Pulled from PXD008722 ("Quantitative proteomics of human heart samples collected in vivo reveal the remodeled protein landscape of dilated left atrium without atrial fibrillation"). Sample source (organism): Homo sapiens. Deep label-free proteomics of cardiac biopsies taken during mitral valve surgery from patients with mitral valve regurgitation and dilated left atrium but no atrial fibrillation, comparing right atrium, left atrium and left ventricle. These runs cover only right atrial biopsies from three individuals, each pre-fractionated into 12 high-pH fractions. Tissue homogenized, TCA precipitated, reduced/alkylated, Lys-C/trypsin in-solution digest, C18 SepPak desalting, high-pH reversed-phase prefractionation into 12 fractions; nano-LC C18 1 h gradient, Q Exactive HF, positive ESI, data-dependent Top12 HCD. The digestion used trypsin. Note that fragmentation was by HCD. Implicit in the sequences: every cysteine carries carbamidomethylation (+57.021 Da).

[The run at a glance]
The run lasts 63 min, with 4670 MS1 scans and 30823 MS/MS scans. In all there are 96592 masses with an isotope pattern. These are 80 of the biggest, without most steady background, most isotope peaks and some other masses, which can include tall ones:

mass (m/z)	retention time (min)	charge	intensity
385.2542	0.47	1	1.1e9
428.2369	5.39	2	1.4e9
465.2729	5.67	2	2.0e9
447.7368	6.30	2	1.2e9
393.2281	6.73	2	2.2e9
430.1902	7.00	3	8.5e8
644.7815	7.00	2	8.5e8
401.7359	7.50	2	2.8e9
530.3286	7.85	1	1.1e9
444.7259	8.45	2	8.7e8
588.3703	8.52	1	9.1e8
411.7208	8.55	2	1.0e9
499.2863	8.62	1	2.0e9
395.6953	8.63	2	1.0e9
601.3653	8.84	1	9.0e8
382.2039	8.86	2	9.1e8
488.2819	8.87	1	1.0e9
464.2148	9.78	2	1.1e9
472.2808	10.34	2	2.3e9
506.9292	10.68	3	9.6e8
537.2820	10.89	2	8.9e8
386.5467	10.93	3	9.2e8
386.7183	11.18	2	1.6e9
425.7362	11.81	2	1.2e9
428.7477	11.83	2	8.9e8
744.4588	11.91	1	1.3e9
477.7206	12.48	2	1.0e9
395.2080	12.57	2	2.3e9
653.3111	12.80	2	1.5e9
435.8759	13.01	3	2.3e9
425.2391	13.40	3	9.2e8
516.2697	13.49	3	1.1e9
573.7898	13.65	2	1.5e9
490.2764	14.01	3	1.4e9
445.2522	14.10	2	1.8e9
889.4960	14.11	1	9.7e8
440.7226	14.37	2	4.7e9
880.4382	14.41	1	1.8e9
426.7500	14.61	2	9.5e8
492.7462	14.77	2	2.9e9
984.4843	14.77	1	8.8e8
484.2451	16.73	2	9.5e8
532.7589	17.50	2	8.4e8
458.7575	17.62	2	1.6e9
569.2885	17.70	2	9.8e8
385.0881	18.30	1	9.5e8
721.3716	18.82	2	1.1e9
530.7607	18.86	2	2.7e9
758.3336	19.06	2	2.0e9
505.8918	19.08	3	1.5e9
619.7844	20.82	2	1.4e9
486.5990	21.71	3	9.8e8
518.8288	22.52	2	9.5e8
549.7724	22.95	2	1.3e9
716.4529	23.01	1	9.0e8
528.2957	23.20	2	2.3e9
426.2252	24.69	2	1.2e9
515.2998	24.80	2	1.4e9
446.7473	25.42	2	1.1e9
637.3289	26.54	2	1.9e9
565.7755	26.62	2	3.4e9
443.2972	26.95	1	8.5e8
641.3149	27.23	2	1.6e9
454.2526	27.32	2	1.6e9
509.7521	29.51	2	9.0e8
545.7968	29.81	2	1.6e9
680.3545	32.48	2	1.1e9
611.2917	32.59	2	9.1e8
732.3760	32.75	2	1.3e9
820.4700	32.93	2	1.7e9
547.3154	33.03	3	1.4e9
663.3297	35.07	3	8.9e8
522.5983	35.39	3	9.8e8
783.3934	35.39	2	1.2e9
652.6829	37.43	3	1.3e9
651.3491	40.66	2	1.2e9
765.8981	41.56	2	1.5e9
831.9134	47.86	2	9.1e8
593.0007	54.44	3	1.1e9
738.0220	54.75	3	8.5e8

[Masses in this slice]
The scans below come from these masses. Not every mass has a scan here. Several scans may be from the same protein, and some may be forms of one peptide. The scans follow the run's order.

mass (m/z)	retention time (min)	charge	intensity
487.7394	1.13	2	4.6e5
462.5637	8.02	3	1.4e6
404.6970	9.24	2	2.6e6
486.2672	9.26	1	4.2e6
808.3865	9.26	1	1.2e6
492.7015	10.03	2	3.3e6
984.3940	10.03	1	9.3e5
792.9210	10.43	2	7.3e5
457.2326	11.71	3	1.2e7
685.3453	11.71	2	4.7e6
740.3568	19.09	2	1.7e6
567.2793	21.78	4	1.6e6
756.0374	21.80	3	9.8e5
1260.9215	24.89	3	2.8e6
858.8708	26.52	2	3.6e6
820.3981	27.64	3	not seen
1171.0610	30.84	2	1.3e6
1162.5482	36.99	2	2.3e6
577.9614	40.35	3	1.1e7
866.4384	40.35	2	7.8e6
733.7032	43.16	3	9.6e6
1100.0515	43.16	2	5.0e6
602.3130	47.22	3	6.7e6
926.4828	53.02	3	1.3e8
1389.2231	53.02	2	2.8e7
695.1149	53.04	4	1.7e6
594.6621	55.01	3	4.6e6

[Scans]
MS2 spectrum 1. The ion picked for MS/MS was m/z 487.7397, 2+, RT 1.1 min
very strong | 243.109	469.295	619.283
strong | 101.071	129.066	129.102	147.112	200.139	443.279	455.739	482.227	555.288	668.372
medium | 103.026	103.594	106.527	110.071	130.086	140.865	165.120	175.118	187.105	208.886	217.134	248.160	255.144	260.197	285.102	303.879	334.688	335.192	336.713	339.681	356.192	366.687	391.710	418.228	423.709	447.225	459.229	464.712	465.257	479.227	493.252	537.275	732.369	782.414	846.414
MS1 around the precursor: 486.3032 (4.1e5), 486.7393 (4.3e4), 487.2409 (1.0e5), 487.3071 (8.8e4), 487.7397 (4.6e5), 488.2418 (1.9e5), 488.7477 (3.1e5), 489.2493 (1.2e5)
Ion assignments:
101.071 → a2
110.071 → Imm-H
129.066 → b2
129.102 → y1-H2O
130.086 → y1-NH3
147.112 → y1
243.109 → b3
248.160 → y2
285.102 → HM[Oxidation] internal
334.688 → y6-CH4SO++
335.192 → y3
356.192 → b4
366.687 → y6++
391.710 → y7-CH4SO++
418.228 → y4-CH4SO
423.709 → y7++
455.739 → parent-CH4SO++
459.229 → y8++
465.257 → a5
479.227 → parent-NH3++
482.227 → y4
493.252 → b5
555.288 → y5-CH4SO
619.283 → y5
668.372 → y6-CH4SO
732.369 → y6
782.414 → y7-CH4SO
846.414 → y7
Best hit: GANIHM[Oxidation]STK
Probability: 0.99
From: Ankyrin-2 (ANK2, Q01484)

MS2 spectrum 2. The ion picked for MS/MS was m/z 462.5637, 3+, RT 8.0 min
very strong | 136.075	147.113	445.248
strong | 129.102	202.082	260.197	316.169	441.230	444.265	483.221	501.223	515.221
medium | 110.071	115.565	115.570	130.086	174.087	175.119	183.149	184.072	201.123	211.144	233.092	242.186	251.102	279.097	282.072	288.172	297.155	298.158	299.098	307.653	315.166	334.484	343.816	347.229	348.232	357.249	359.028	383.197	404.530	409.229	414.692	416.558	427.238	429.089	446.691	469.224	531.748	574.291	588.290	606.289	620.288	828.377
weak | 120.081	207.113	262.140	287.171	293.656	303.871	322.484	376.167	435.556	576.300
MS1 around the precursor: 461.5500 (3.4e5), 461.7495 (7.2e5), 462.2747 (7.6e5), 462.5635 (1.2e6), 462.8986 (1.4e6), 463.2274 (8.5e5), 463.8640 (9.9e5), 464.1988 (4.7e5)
Ion assignments:
110.071 → Imm-H
129.102 → y1-H2O
130.086 → y1-NH3
147.113 → y1
242.186 → y2-H2O
260.197 → y2
307.653 → b5++
357.249 → y3
441.230 → parent-CH4SO+++
446.691 → b7++
515.221 → b8++
606.289 → y10-H2O++
620.288 → b10++
828.377 → b7-CH4SO
Best hit: RRGEDM[Oxidation]MHPLK
Probability: 0.50
Could also be: RRGEDMM[Oxidation]HPLK 0.45
From: DnaJ homolog subfamily A member 2 (DNAJA2, O60884)

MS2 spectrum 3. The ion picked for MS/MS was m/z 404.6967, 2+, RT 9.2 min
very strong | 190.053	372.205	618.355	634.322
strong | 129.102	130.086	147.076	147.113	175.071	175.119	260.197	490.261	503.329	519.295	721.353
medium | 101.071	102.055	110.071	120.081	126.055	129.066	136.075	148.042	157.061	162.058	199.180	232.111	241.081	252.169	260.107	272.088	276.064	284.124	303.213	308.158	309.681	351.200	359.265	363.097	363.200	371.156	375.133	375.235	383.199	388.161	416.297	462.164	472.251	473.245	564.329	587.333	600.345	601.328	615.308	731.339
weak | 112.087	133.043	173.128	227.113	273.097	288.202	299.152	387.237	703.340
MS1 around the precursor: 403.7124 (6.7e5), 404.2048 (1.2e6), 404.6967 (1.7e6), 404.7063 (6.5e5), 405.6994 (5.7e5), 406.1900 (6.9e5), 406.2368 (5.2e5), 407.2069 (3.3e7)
Ion assignments:
129.102 → y1-H2O
130.086 → y1-NH3
133.043 → Imm-C(cam)
147.076 → a2
147.113 → y1
157.061 → b2-H2O
175.071 → b2
260.197 → y2
272.088 → b3-H2O
359.265 → y3
363.097 → SDC internal
375.133 → DCV internal
462.164 → SDCV internal
519.295 → y4
634.322 → y5
703.340 → y6-H2O
721.353 → y6
Best hit: SSDCVIK
Probability: 0.99
From: Zinc finger protein 330 (ZNF330, Q9Y3S2)

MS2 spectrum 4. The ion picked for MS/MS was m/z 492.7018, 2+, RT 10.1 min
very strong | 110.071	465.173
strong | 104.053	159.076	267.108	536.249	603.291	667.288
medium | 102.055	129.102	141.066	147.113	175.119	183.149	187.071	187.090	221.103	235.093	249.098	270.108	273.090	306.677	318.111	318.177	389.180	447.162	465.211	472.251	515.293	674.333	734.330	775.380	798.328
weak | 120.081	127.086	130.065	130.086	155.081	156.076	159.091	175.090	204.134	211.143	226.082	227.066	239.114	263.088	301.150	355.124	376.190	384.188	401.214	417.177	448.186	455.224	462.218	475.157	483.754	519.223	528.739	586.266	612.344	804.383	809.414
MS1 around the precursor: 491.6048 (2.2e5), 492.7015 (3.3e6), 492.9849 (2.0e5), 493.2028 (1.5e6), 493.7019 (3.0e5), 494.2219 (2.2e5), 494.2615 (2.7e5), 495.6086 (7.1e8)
Ion assignments:
104.053 → Imm-M
129.102 → y1-H2O
130.086 → y1-NH3
147.113 → y1
159.076 → a2
187.071 → b2
204.134 → y2
301.150 → y3-NH3
318.111 → b3
318.177 → y3
401.214 → y4-CH4SO
448.186 → y4-NH3
465.211 → y4
472.251 → y5-CH4SO
519.223 → y5-NH3
536.249 → y5
603.291 → y6-CH4SO
667.288 → y6
734.330 → y7-CH4SO
798.328 → y7
Best hit: DAMMAM[Oxidation]NGK
Probability: 0.99
From: Cold-inducible RNA-binding protein (CIRBP, Q14011)

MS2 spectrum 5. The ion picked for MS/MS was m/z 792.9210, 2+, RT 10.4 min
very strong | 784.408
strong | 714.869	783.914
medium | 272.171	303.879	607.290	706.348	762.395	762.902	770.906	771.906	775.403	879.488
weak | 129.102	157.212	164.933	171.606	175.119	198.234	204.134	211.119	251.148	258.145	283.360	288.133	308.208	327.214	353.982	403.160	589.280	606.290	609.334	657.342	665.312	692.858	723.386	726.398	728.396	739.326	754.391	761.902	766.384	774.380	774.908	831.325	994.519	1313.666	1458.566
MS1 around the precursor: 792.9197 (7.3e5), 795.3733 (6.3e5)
Ion assignments:
175.119 → y1
211.119 → b2-NH3
272.171 → y2
327.214 → b3
657.342 → b11++
706.348 → b6
783.914 → parent-H2O++
784.408 → parent-NH3++
879.488 → y7
994.519 → y8
1313.666 → b11
Best hit: ARVYTDVNTHRPR
Probability: 0.90
From: Casein kinase II subunit alpha (CSNK2A1, P68400) (or a close relative)

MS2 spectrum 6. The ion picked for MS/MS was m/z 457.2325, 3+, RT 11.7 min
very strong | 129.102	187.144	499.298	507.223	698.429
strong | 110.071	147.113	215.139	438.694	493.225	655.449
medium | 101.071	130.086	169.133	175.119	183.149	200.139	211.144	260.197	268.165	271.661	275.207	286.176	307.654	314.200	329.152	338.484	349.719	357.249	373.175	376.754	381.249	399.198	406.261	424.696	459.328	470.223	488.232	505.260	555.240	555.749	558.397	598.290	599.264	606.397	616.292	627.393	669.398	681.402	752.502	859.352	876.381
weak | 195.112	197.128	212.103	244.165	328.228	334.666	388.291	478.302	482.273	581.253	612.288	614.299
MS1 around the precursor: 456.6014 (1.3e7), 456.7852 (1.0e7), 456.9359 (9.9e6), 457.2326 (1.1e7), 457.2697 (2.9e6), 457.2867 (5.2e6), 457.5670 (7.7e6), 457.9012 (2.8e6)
Ion assignments:
110.071 → Imm-H
129.102 → y1-H2O
130.086 → y1-NH3
147.113 → y1
260.197 → y2
307.654 → b5++
357.249 → y3
373.175 → b6++
438.694 → b7++
507.223 → b8++
555.749 → b9++
598.290 → y10-H2O++
612.288 → b10++
614.299 → b5
859.352 → b7-NH3
876.381 → b7
Best hit: RRGEDMMHPLK
Probability: 0.99
From: DnaJ homolog subfamily A member 2 (DNAJA2, O60884)
Probable co-eluting peptide: KEETQPPVALKK/3 at m/z 456.60, with y2 275.207, y3 388.291, y4 459.328, b4 488.232, y5 558.397, b5 616.292, y6 655.449, y7 752.502

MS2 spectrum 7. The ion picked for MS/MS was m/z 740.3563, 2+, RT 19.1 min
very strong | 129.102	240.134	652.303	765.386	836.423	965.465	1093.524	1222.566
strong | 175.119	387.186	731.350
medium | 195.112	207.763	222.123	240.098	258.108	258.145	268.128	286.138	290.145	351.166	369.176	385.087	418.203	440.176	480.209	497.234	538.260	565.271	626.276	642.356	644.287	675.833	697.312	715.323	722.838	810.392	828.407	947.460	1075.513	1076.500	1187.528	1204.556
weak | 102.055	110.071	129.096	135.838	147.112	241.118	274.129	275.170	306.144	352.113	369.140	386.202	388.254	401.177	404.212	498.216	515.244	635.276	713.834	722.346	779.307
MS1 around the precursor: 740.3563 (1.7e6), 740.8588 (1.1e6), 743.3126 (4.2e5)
Ion assignments:
102.055 → a1
175.119 → y1
240.098 → EQ-H2O internal
240.134 → b2-H2O
241.118 → b2-NH3
258.108 → EQ internal
258.145 → b2
290.145 → y2
369.176 → b3-H2O
386.202 → KEQ internal
387.186 → b3
401.177 → y3-NH3
418.203 → y3
497.234 → b4-H2O
498.216 → b4-NH3
515.244 → b4
538.260 → y9-H2O++
565.271 → y4
626.276 → b5-H2O
635.276 → y5-NH3
644.287 → b5
652.303 → y5
675.833 → y11++
697.312 → b6-H2O
715.323 → b6
731.350 → parent-H2O++
765.386 → y6
810.392 → b7-H2O
828.407 → b7
836.423 → y7
947.460 → y8-H2O
965.465 → y8
1075.513 → y9-H2O
1076.500 → y9-NH3
1093.524 → y9
1204.556 → y10-H2O
1222.566 → y10
Best hit: EKEQEAISFQDR
Probability: 0.99
From: Coiled-coil domain-containing protein 91 (CCDC91, Q7Z6B0)

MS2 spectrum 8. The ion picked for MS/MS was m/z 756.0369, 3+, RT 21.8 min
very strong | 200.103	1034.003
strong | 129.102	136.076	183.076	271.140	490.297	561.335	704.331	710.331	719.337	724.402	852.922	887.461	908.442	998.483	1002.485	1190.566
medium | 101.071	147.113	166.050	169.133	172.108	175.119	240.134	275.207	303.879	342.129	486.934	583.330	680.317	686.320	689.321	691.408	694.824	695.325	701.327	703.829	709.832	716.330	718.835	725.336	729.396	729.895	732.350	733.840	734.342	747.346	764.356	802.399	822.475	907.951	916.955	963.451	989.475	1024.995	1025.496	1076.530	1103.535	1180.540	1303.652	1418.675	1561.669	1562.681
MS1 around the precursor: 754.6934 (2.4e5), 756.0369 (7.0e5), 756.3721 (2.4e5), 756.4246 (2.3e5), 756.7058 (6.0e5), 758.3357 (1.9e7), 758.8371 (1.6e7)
Ion assignments:
101.071 → Imm-Q
129.102 → y1-H2O
136.076 → Imm-Y
147.113 → y1
172.108 → a2
183.076 → b2-NH3
200.103 → b2
271.140 → b3
275.207 → y2
490.297 → y4
561.335 → y5
701.327 → y12-NH3++
724.402 → y6
802.399 → y14++
852.922 → y15++
887.461 → y7
907.951 → y16-H2O++
908.442 → y16-NH3++
916.955 → y16++
963.451 → b9
989.475 → y17-H2O++
998.483 → y17++
1002.485 → y8
1024.995 → y18-H2O++
1025.496 → y18-NH3++
1034.003 → y18++
1076.530 → b10
1103.535 → y9
1190.566 → y10
1303.652 → y11
1418.675 → y12
Best hit: AQAYQTGKDISTN[Deamidated]YYASQKK
Probability: 0.99
From: Endoplasmin (HSP90B1, P14625)

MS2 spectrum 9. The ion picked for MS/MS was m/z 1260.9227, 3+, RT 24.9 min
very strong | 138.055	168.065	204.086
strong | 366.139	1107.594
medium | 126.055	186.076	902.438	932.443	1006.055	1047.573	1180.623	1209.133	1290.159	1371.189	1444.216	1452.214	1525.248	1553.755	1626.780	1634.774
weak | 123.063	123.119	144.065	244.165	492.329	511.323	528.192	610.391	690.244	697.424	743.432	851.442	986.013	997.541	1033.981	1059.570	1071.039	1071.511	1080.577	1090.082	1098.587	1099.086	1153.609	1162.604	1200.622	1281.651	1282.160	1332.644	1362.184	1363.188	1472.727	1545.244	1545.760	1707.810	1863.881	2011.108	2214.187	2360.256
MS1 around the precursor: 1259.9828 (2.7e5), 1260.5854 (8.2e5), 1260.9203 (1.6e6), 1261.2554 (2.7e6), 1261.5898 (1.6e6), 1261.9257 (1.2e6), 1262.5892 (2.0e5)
Ion assignments:
138.055 → HexNAc fragment
144.065 → HexNAc fragment
168.065 → HexNAc-2H2O
186.076 → HexNAc-H2O
204.086 → HexNAc
244.165 → y2
366.139 → HexHexNAc
492.329 → b4
511.323 → y5
528.192 → Hex2HexNAc
610.391 → y6
697.424 → y7
743.432 → b6
1006.055 → Y0++
1107.594 → Y1++
1180.623 → Y1+Fuc++
1209.133 → Y2++
1282.160 → Y2+Fuc++
1290.159 → Y3++
1371.189 → Y4++
1452.214 → Y5++
2011.108 → Y0
2214.187 → Y1
2360.256 → Y1+Fuc
Best hit: KLHINHNN[Glycan:HexNAc4Hex5Fuc1]LTESVGPLPK at M+1
Probability: 0.90
From: Lumican (LUM, P51884)

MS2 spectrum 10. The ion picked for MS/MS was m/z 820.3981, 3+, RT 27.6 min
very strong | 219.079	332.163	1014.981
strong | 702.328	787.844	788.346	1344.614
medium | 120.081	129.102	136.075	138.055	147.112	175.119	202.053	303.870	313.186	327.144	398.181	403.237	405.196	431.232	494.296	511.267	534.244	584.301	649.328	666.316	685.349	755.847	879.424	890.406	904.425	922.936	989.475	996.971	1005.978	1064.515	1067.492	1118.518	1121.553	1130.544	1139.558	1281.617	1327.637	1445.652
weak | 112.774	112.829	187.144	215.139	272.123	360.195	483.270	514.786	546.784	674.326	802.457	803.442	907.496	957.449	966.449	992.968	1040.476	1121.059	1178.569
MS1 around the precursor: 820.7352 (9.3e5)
Ion assignments:
129.102 → y1-H2O
147.112 → y1
219.079 → b2
272.123 → PSS internal
313.186 → PSK internal
332.163 → b3
360.195 → M[Oxidation]IV internal
403.237 → a4
405.196 → y3
431.232 → b4
534.244 → y4
584.301 → PSSPSK internal
702.328 → y6
879.424 → b17++
890.406 → y8
922.936 → y17++
957.449 → y18-H2O++
966.449 → y18++
989.475 → y9
1005.978 → y19-H2O++
1014.981 → y19++
1064.515 → y20++
1118.518 → y10
1121.059 → y21++
1344.614 → y12
1445.652 → y13
Best hit: AM[Oxidation]IVPSSPSKTPEEVSTPAEEEK
Probability: 0.99
From: Ankyrin-2 (ANK2, Q01484)

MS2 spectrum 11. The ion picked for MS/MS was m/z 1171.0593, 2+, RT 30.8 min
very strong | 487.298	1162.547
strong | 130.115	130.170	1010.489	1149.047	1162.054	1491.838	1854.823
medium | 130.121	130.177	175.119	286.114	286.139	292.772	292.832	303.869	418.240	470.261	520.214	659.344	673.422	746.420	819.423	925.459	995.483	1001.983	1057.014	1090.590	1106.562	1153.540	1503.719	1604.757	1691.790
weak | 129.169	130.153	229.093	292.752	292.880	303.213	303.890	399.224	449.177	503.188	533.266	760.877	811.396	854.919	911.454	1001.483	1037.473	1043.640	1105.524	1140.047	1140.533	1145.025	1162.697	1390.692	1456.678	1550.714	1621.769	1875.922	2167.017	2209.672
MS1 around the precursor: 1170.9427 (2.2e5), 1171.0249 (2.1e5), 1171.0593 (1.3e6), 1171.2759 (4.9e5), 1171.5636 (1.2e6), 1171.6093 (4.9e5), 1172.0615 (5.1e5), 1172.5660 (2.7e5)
Ion assignments:
175.119 → y1
229.093 → b2
286.114 → b3
286.139 → STP internal
399.224 → ISTP internal
449.177 → b4
487.298 → y5
503.188 → b5-NH3
520.214 → b5
659.344 → y7
760.877 → y14++
811.396 → y15++
854.919 → y16++
911.454 → y17++
1057.014 → y20++
1105.524 → y21-NH3++
1106.562 → y10
1162.054 → parent-H2O++
1162.547 → parent-NH3++
1503.719 → y14-NH3
1604.757 → y15-NH3
1621.769 → y15
1691.790 → y16-NH3
1854.823 → b17
1875.922 → y18-NH3
2167.017 → b21
Best hit: NNGYAISTPTSEQYRGDGIAAR
Probability: 0.99
From: 2-oxoisovalerate dehydrogenase subunit alpha, mitochondrial (BCKDHA, P12694)

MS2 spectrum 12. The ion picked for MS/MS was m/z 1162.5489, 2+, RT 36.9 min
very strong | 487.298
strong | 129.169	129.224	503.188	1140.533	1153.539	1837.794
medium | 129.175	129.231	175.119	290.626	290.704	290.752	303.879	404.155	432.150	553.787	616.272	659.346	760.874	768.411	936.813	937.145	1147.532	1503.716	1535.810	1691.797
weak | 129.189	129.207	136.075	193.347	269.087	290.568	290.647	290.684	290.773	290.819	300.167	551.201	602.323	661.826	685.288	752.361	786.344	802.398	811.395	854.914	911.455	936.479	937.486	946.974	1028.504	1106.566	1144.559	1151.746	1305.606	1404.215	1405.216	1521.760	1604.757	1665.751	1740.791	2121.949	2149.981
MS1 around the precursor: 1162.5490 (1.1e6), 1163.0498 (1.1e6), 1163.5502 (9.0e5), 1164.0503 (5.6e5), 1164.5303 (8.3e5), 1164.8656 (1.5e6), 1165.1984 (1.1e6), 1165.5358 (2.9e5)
Ion assignments:
136.075 → Imm-Y
175.119 → y1
269.087 → b3
300.167 → y3-NH3
404.155 → a4
432.150 → b4
487.298 → y5
503.188 → b5
602.323 → y6
616.272 → b6
659.346 → y7
661.826 → y12++
685.288 → b7-H2O
752.361 → y14-NH3++
760.874 → y14++
786.344 → b8-H2O
802.398 → y15-H2O++
811.395 → y15++
854.914 → y16++
911.455 → y17++
946.974 → y18++
1028.504 → y19++
1106.566 → y10
1153.539 → parent-H2O++
1305.606 → y12-NH3
1503.716 → y14-NH3
1604.757 → y15-NH3
1665.751 → b15
1691.797 → y16-NH3
1837.794 → b17
2149.981 → b21
Best hit: N[Ammonia-loss]NGYAISTPTSEQYRGDGIAAR
Probability: 0.35
Could also be: NN[Ammonia-loss]GYAISTPTSEQYRGDGIAAR 0.35
From: 2-oxoisovalerate dehydrogenase subunit alpha, mitochondrial (BCKDHA, P12694), if the peptide is right

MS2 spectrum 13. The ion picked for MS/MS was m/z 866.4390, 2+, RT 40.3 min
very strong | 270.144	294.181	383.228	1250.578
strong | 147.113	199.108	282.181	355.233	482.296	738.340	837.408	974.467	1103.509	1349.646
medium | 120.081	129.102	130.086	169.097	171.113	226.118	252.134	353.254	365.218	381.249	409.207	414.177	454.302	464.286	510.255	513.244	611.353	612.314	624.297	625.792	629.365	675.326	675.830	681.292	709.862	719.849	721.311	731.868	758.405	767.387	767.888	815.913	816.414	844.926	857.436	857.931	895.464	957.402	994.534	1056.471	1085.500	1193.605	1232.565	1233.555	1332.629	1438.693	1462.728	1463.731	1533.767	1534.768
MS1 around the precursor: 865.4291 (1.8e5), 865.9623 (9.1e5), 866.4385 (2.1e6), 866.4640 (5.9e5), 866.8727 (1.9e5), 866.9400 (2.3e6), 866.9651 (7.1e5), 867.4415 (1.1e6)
Ion assignments:
120.081 → Imm-F
129.102 → y1-H2O
130.086 → y1-NH3
147.113 → y1
169.097 → PA internal
171.113 → a2
199.108 → b2
252.134 → b3-H2O
270.144 → b3
282.181 → PAL internal
294.181 → y2
355.233 → a4
365.218 → b4-H2O
381.249 → PALV internal
383.228 → b4
409.207 → y3
414.177 → FEH internal
454.302 → a5
464.286 → b5-H2O
482.296 → b5
510.255 → y4
513.244 → VFEH internal
611.353 → b6-H2O
624.297 → y5
625.792 → y10++
629.365 → b6
675.326 → y11++
675.830 → y11++ iso1
719.849 → b13++
721.311 → y6-NH3
731.868 → y12++
738.340 → y6
758.405 → b7
767.387 → y13++
767.888 → y13++ iso1
815.913 → y14++
816.414 → y14++ iso1
837.408 → y7
857.436 → parent-H2O++
857.931 → parent-NH3++
895.464 → b8
974.467 → y8
994.534 → b9
1085.500 → y9-H2O
1103.509 → y9
1232.565 → y10-H2O
1233.555 → y10-NH3
1250.578 → y10
1332.629 → y11-NH3
1349.646 → y11
1438.693 → b13
1462.728 → y12
1463.731 → y12 iso1
1533.767 → y13
1534.768 → y13 iso1
Best hit: TPALVFEHVNNTDFK
Probability: 0.99
From: Casein kinase II subunit alpha (CSNK2A1, P68400) (or a close relative)

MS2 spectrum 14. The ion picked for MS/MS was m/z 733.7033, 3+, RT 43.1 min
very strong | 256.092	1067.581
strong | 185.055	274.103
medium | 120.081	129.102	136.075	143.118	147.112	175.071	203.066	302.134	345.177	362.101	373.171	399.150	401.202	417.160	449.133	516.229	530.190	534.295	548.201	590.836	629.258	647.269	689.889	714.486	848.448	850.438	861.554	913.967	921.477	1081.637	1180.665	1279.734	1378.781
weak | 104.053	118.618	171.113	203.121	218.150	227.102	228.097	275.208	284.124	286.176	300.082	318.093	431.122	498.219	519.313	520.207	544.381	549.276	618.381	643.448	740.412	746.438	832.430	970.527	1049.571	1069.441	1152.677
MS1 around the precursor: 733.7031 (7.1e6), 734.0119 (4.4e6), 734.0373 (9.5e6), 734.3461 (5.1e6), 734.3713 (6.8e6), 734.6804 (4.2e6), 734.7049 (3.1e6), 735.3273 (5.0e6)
Ion assignments:
104.053 → Imm-M
129.102 → y1-H2O
143.118 → AV-CO internal
147.112 → y1
171.113 → AV internal
175.071 → a2
185.055 → b2-H2O
203.066 → b2
218.150 → y2
256.092 → b3-H2O
274.103 → b3
284.124 → DSV-H2O internal
286.176 → SVV internal
300.082 → DDS-H2O internal
302.134 → DSV internal
318.093 → DDS internal
345.177 → a4
362.101 → MDD internal
373.171 → b4
401.202 → DSVV internal
417.160 → DDSV internal
449.133 → MDDS internal
519.313 → y5
534.295 → y10++
549.276 → PSHQV internal
590.836 → y11++
618.381 → y6
746.438 → y7
848.448 → y16++
913.967 → y17++
970.527 → y9
1049.571 → y10-H2O
1067.581 → y10
1180.665 → y11
1279.734 → y12
Best hit: DSAVMDDSVVIPSHQVSTLAK
Probability: 0.99
From: Ankyrin-2 (ANK2, Q01484)

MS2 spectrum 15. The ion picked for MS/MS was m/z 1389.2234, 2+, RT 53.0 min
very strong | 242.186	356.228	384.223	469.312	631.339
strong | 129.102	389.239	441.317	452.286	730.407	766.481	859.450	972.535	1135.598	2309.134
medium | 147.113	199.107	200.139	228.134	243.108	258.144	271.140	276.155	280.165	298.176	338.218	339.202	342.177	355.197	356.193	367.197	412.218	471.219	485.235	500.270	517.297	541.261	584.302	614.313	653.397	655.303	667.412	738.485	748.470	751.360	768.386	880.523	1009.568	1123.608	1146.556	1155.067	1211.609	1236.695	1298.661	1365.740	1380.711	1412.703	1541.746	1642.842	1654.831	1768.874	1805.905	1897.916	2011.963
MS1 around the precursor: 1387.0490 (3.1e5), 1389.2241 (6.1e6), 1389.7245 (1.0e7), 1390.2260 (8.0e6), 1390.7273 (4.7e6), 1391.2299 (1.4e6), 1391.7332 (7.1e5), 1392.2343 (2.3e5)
Ion assignments:
129.102 → y1-H2O
147.113 → y1
199.107 → PT internal
200.139 → NI-CO internal
228.134 → NI internal
242.186 → b2
243.108 → NQ internal
258.144 → y2-H2O
276.155 → y2
280.165 → PTV-H2O internal
298.176 → PTV internal
338.218 → b3-H2O
339.202 → b3-NH3
342.177 → VNQ internal
356.193 → NQL internal
356.228 → b3
389.239 → y3
412.218 → PTVN internal
441.317 → a4
452.286 → b4-NH3
469.312 → b4
471.219 → NENL internal
485.235 → NQLE internal
500.270 → y4-NH3
517.297 → y4
541.261 → PTVNE internal
614.313 → y5-NH3
631.339 → y5
655.303 → PTVNEN internal
667.412 → b6
730.407 → y6
738.485 → a7
748.470 → b7-H2O
766.481 → b7
859.450 → y7
880.523 → b8
972.535 → y8
1009.568 → b9
1123.608 → b10
1135.598 → y9
1146.556 → y19-NH3++
1155.067 → y19++
1211.609 → y20++
1236.695 → b11
1298.661 → y10
1365.740 → b12
1380.711 → parent-NH3++
1412.703 → y11
1541.746 → y12
1642.842 → b14
1654.831 → y13
1768.874 → y14
1805.905 → b15
1897.916 → y15
2011.963 → y16
2309.134 → y19
Best hit: LKNIPTVNENLENYYLEVNQLEK
Probability: 0.99
From: Lumican (LUM, P51884)

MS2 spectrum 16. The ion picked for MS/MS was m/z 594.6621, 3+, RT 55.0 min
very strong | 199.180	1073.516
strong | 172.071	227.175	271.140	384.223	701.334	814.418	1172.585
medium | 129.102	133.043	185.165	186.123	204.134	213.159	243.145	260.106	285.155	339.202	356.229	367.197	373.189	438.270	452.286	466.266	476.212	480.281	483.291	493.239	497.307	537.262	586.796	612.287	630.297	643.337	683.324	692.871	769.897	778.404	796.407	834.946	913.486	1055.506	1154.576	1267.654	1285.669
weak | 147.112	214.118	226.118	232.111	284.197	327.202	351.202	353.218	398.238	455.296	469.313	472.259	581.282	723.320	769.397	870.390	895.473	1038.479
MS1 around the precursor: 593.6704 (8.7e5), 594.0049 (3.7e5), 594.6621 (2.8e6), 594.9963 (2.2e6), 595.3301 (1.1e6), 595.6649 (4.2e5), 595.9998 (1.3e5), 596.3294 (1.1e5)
Ion assignments:
129.102 → y1-H2O
147.112 → y1
199.180 → a2
227.175 → b2
271.140 → QAA internal
384.223 → IQAA internal
469.313 → a5
480.281 → b5-NH3
497.307 → b5
586.796 → y11++
643.337 → y12++
769.397 → y15-H2O++
769.897 → y15-NH3++
778.404 → y15++
834.946 → y16++
1154.576 → y11-H2O
1172.585 → y11
1267.654 → y12-H2O
1285.669 → y12
Best hit: IIQAAINSDGGQPEIKK
Probability: 0.65
From: Histone-lysine N-methyltransferase 2A (KMT2A, Q03164), if the peptide is right

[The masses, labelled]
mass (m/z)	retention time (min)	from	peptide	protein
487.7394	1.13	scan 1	GANIHM[Oxidation]STK	ANK2
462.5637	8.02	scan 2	RRGEDM[Oxidation]MHPLK (site uncertain)	DNAJA2
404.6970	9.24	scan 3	SSDCVIK	ZNF330
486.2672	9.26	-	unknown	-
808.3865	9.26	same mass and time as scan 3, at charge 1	SSDCVIK	ZNF330
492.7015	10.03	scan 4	DAMMAM[Oxidation]NGK	CIRBP
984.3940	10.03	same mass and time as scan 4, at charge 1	DAMMAM[Oxidation]NGK	CIRBP
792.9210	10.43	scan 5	ARVYTDVNTHRPR	CSNK2A1 (or a close relative)
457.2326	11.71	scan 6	RRGEDMMHPLK	DNAJA2
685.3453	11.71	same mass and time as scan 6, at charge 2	RRGEDMMHPLK	DNAJA2
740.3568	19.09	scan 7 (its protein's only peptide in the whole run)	EKEQEAISFQDR	CCDC91 (rests on one peptide)
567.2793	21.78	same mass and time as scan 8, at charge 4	AQAYQTGKDISTN[Deamidated]YYASQKK	HSP90B1
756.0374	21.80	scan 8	AQAYQTGKDISTN[Deamidated]YYASQKK	HSP90B1
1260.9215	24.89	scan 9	KLHINHNN[Glycan:HexNAc4Hex5Fuc1]LTESVGPLPK at M+1	LUM
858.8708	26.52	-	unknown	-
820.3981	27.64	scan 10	AM[Oxidation]IVPSSPSKTPEEVSTPAEEEK	ANK2
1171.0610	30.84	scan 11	NNGYAISTPTSEQYRGDGIAAR	BCKDHA
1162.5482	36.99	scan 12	N[Ammonia-loss]NGYAISTPTSEQYRGDGIAAR (only a guess)	BCKDHA, if the peptide is right
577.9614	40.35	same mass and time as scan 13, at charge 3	TPALVFEHVNNTDFK	CSNK2A1 (or a close relative)
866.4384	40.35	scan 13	TPALVFEHVNNTDFK	CSNK2A1 (or a close relative)
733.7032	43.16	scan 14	DSAVMDDSVVIPSHQVSTLAK	ANK2
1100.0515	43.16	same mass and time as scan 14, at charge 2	DSAVMDDSVVIPSHQVSTLAK	ANK2
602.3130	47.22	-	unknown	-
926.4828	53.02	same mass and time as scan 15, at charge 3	LKNIPTVNENLENYYLEVNQLEK	LUM
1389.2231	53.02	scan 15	LKNIPTVNENLENYYLEVNQLEK	LUM
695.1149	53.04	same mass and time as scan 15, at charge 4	LKNIPTVNENLENYYLEVNQLEK	LUM
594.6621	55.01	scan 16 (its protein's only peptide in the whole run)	IIQAAINSDGGQPEIKK (uncertain)	KMT2A, if the peptide is right (rests on one peptide)

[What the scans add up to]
- Scans 1, 10 and 14: 3 peptides of Ankyrin-2 (ANK2, Q01484). These scans cover residues 685-693, 918-938 and 3787-3809 of its 3957 residues.
- Scans 5 and 13: 2 peptides of Casein kinase II subunit alpha (CSNK2A1, P68400). These scans cover residues 9-21 and 108-122 of its 391 residues. Each could also come from a close relative.
- Scans 9 and 15: 2 peptides of Lumican (LUM, P51884). These scans cover residues 120-137 and 266-288 of its 338 residues.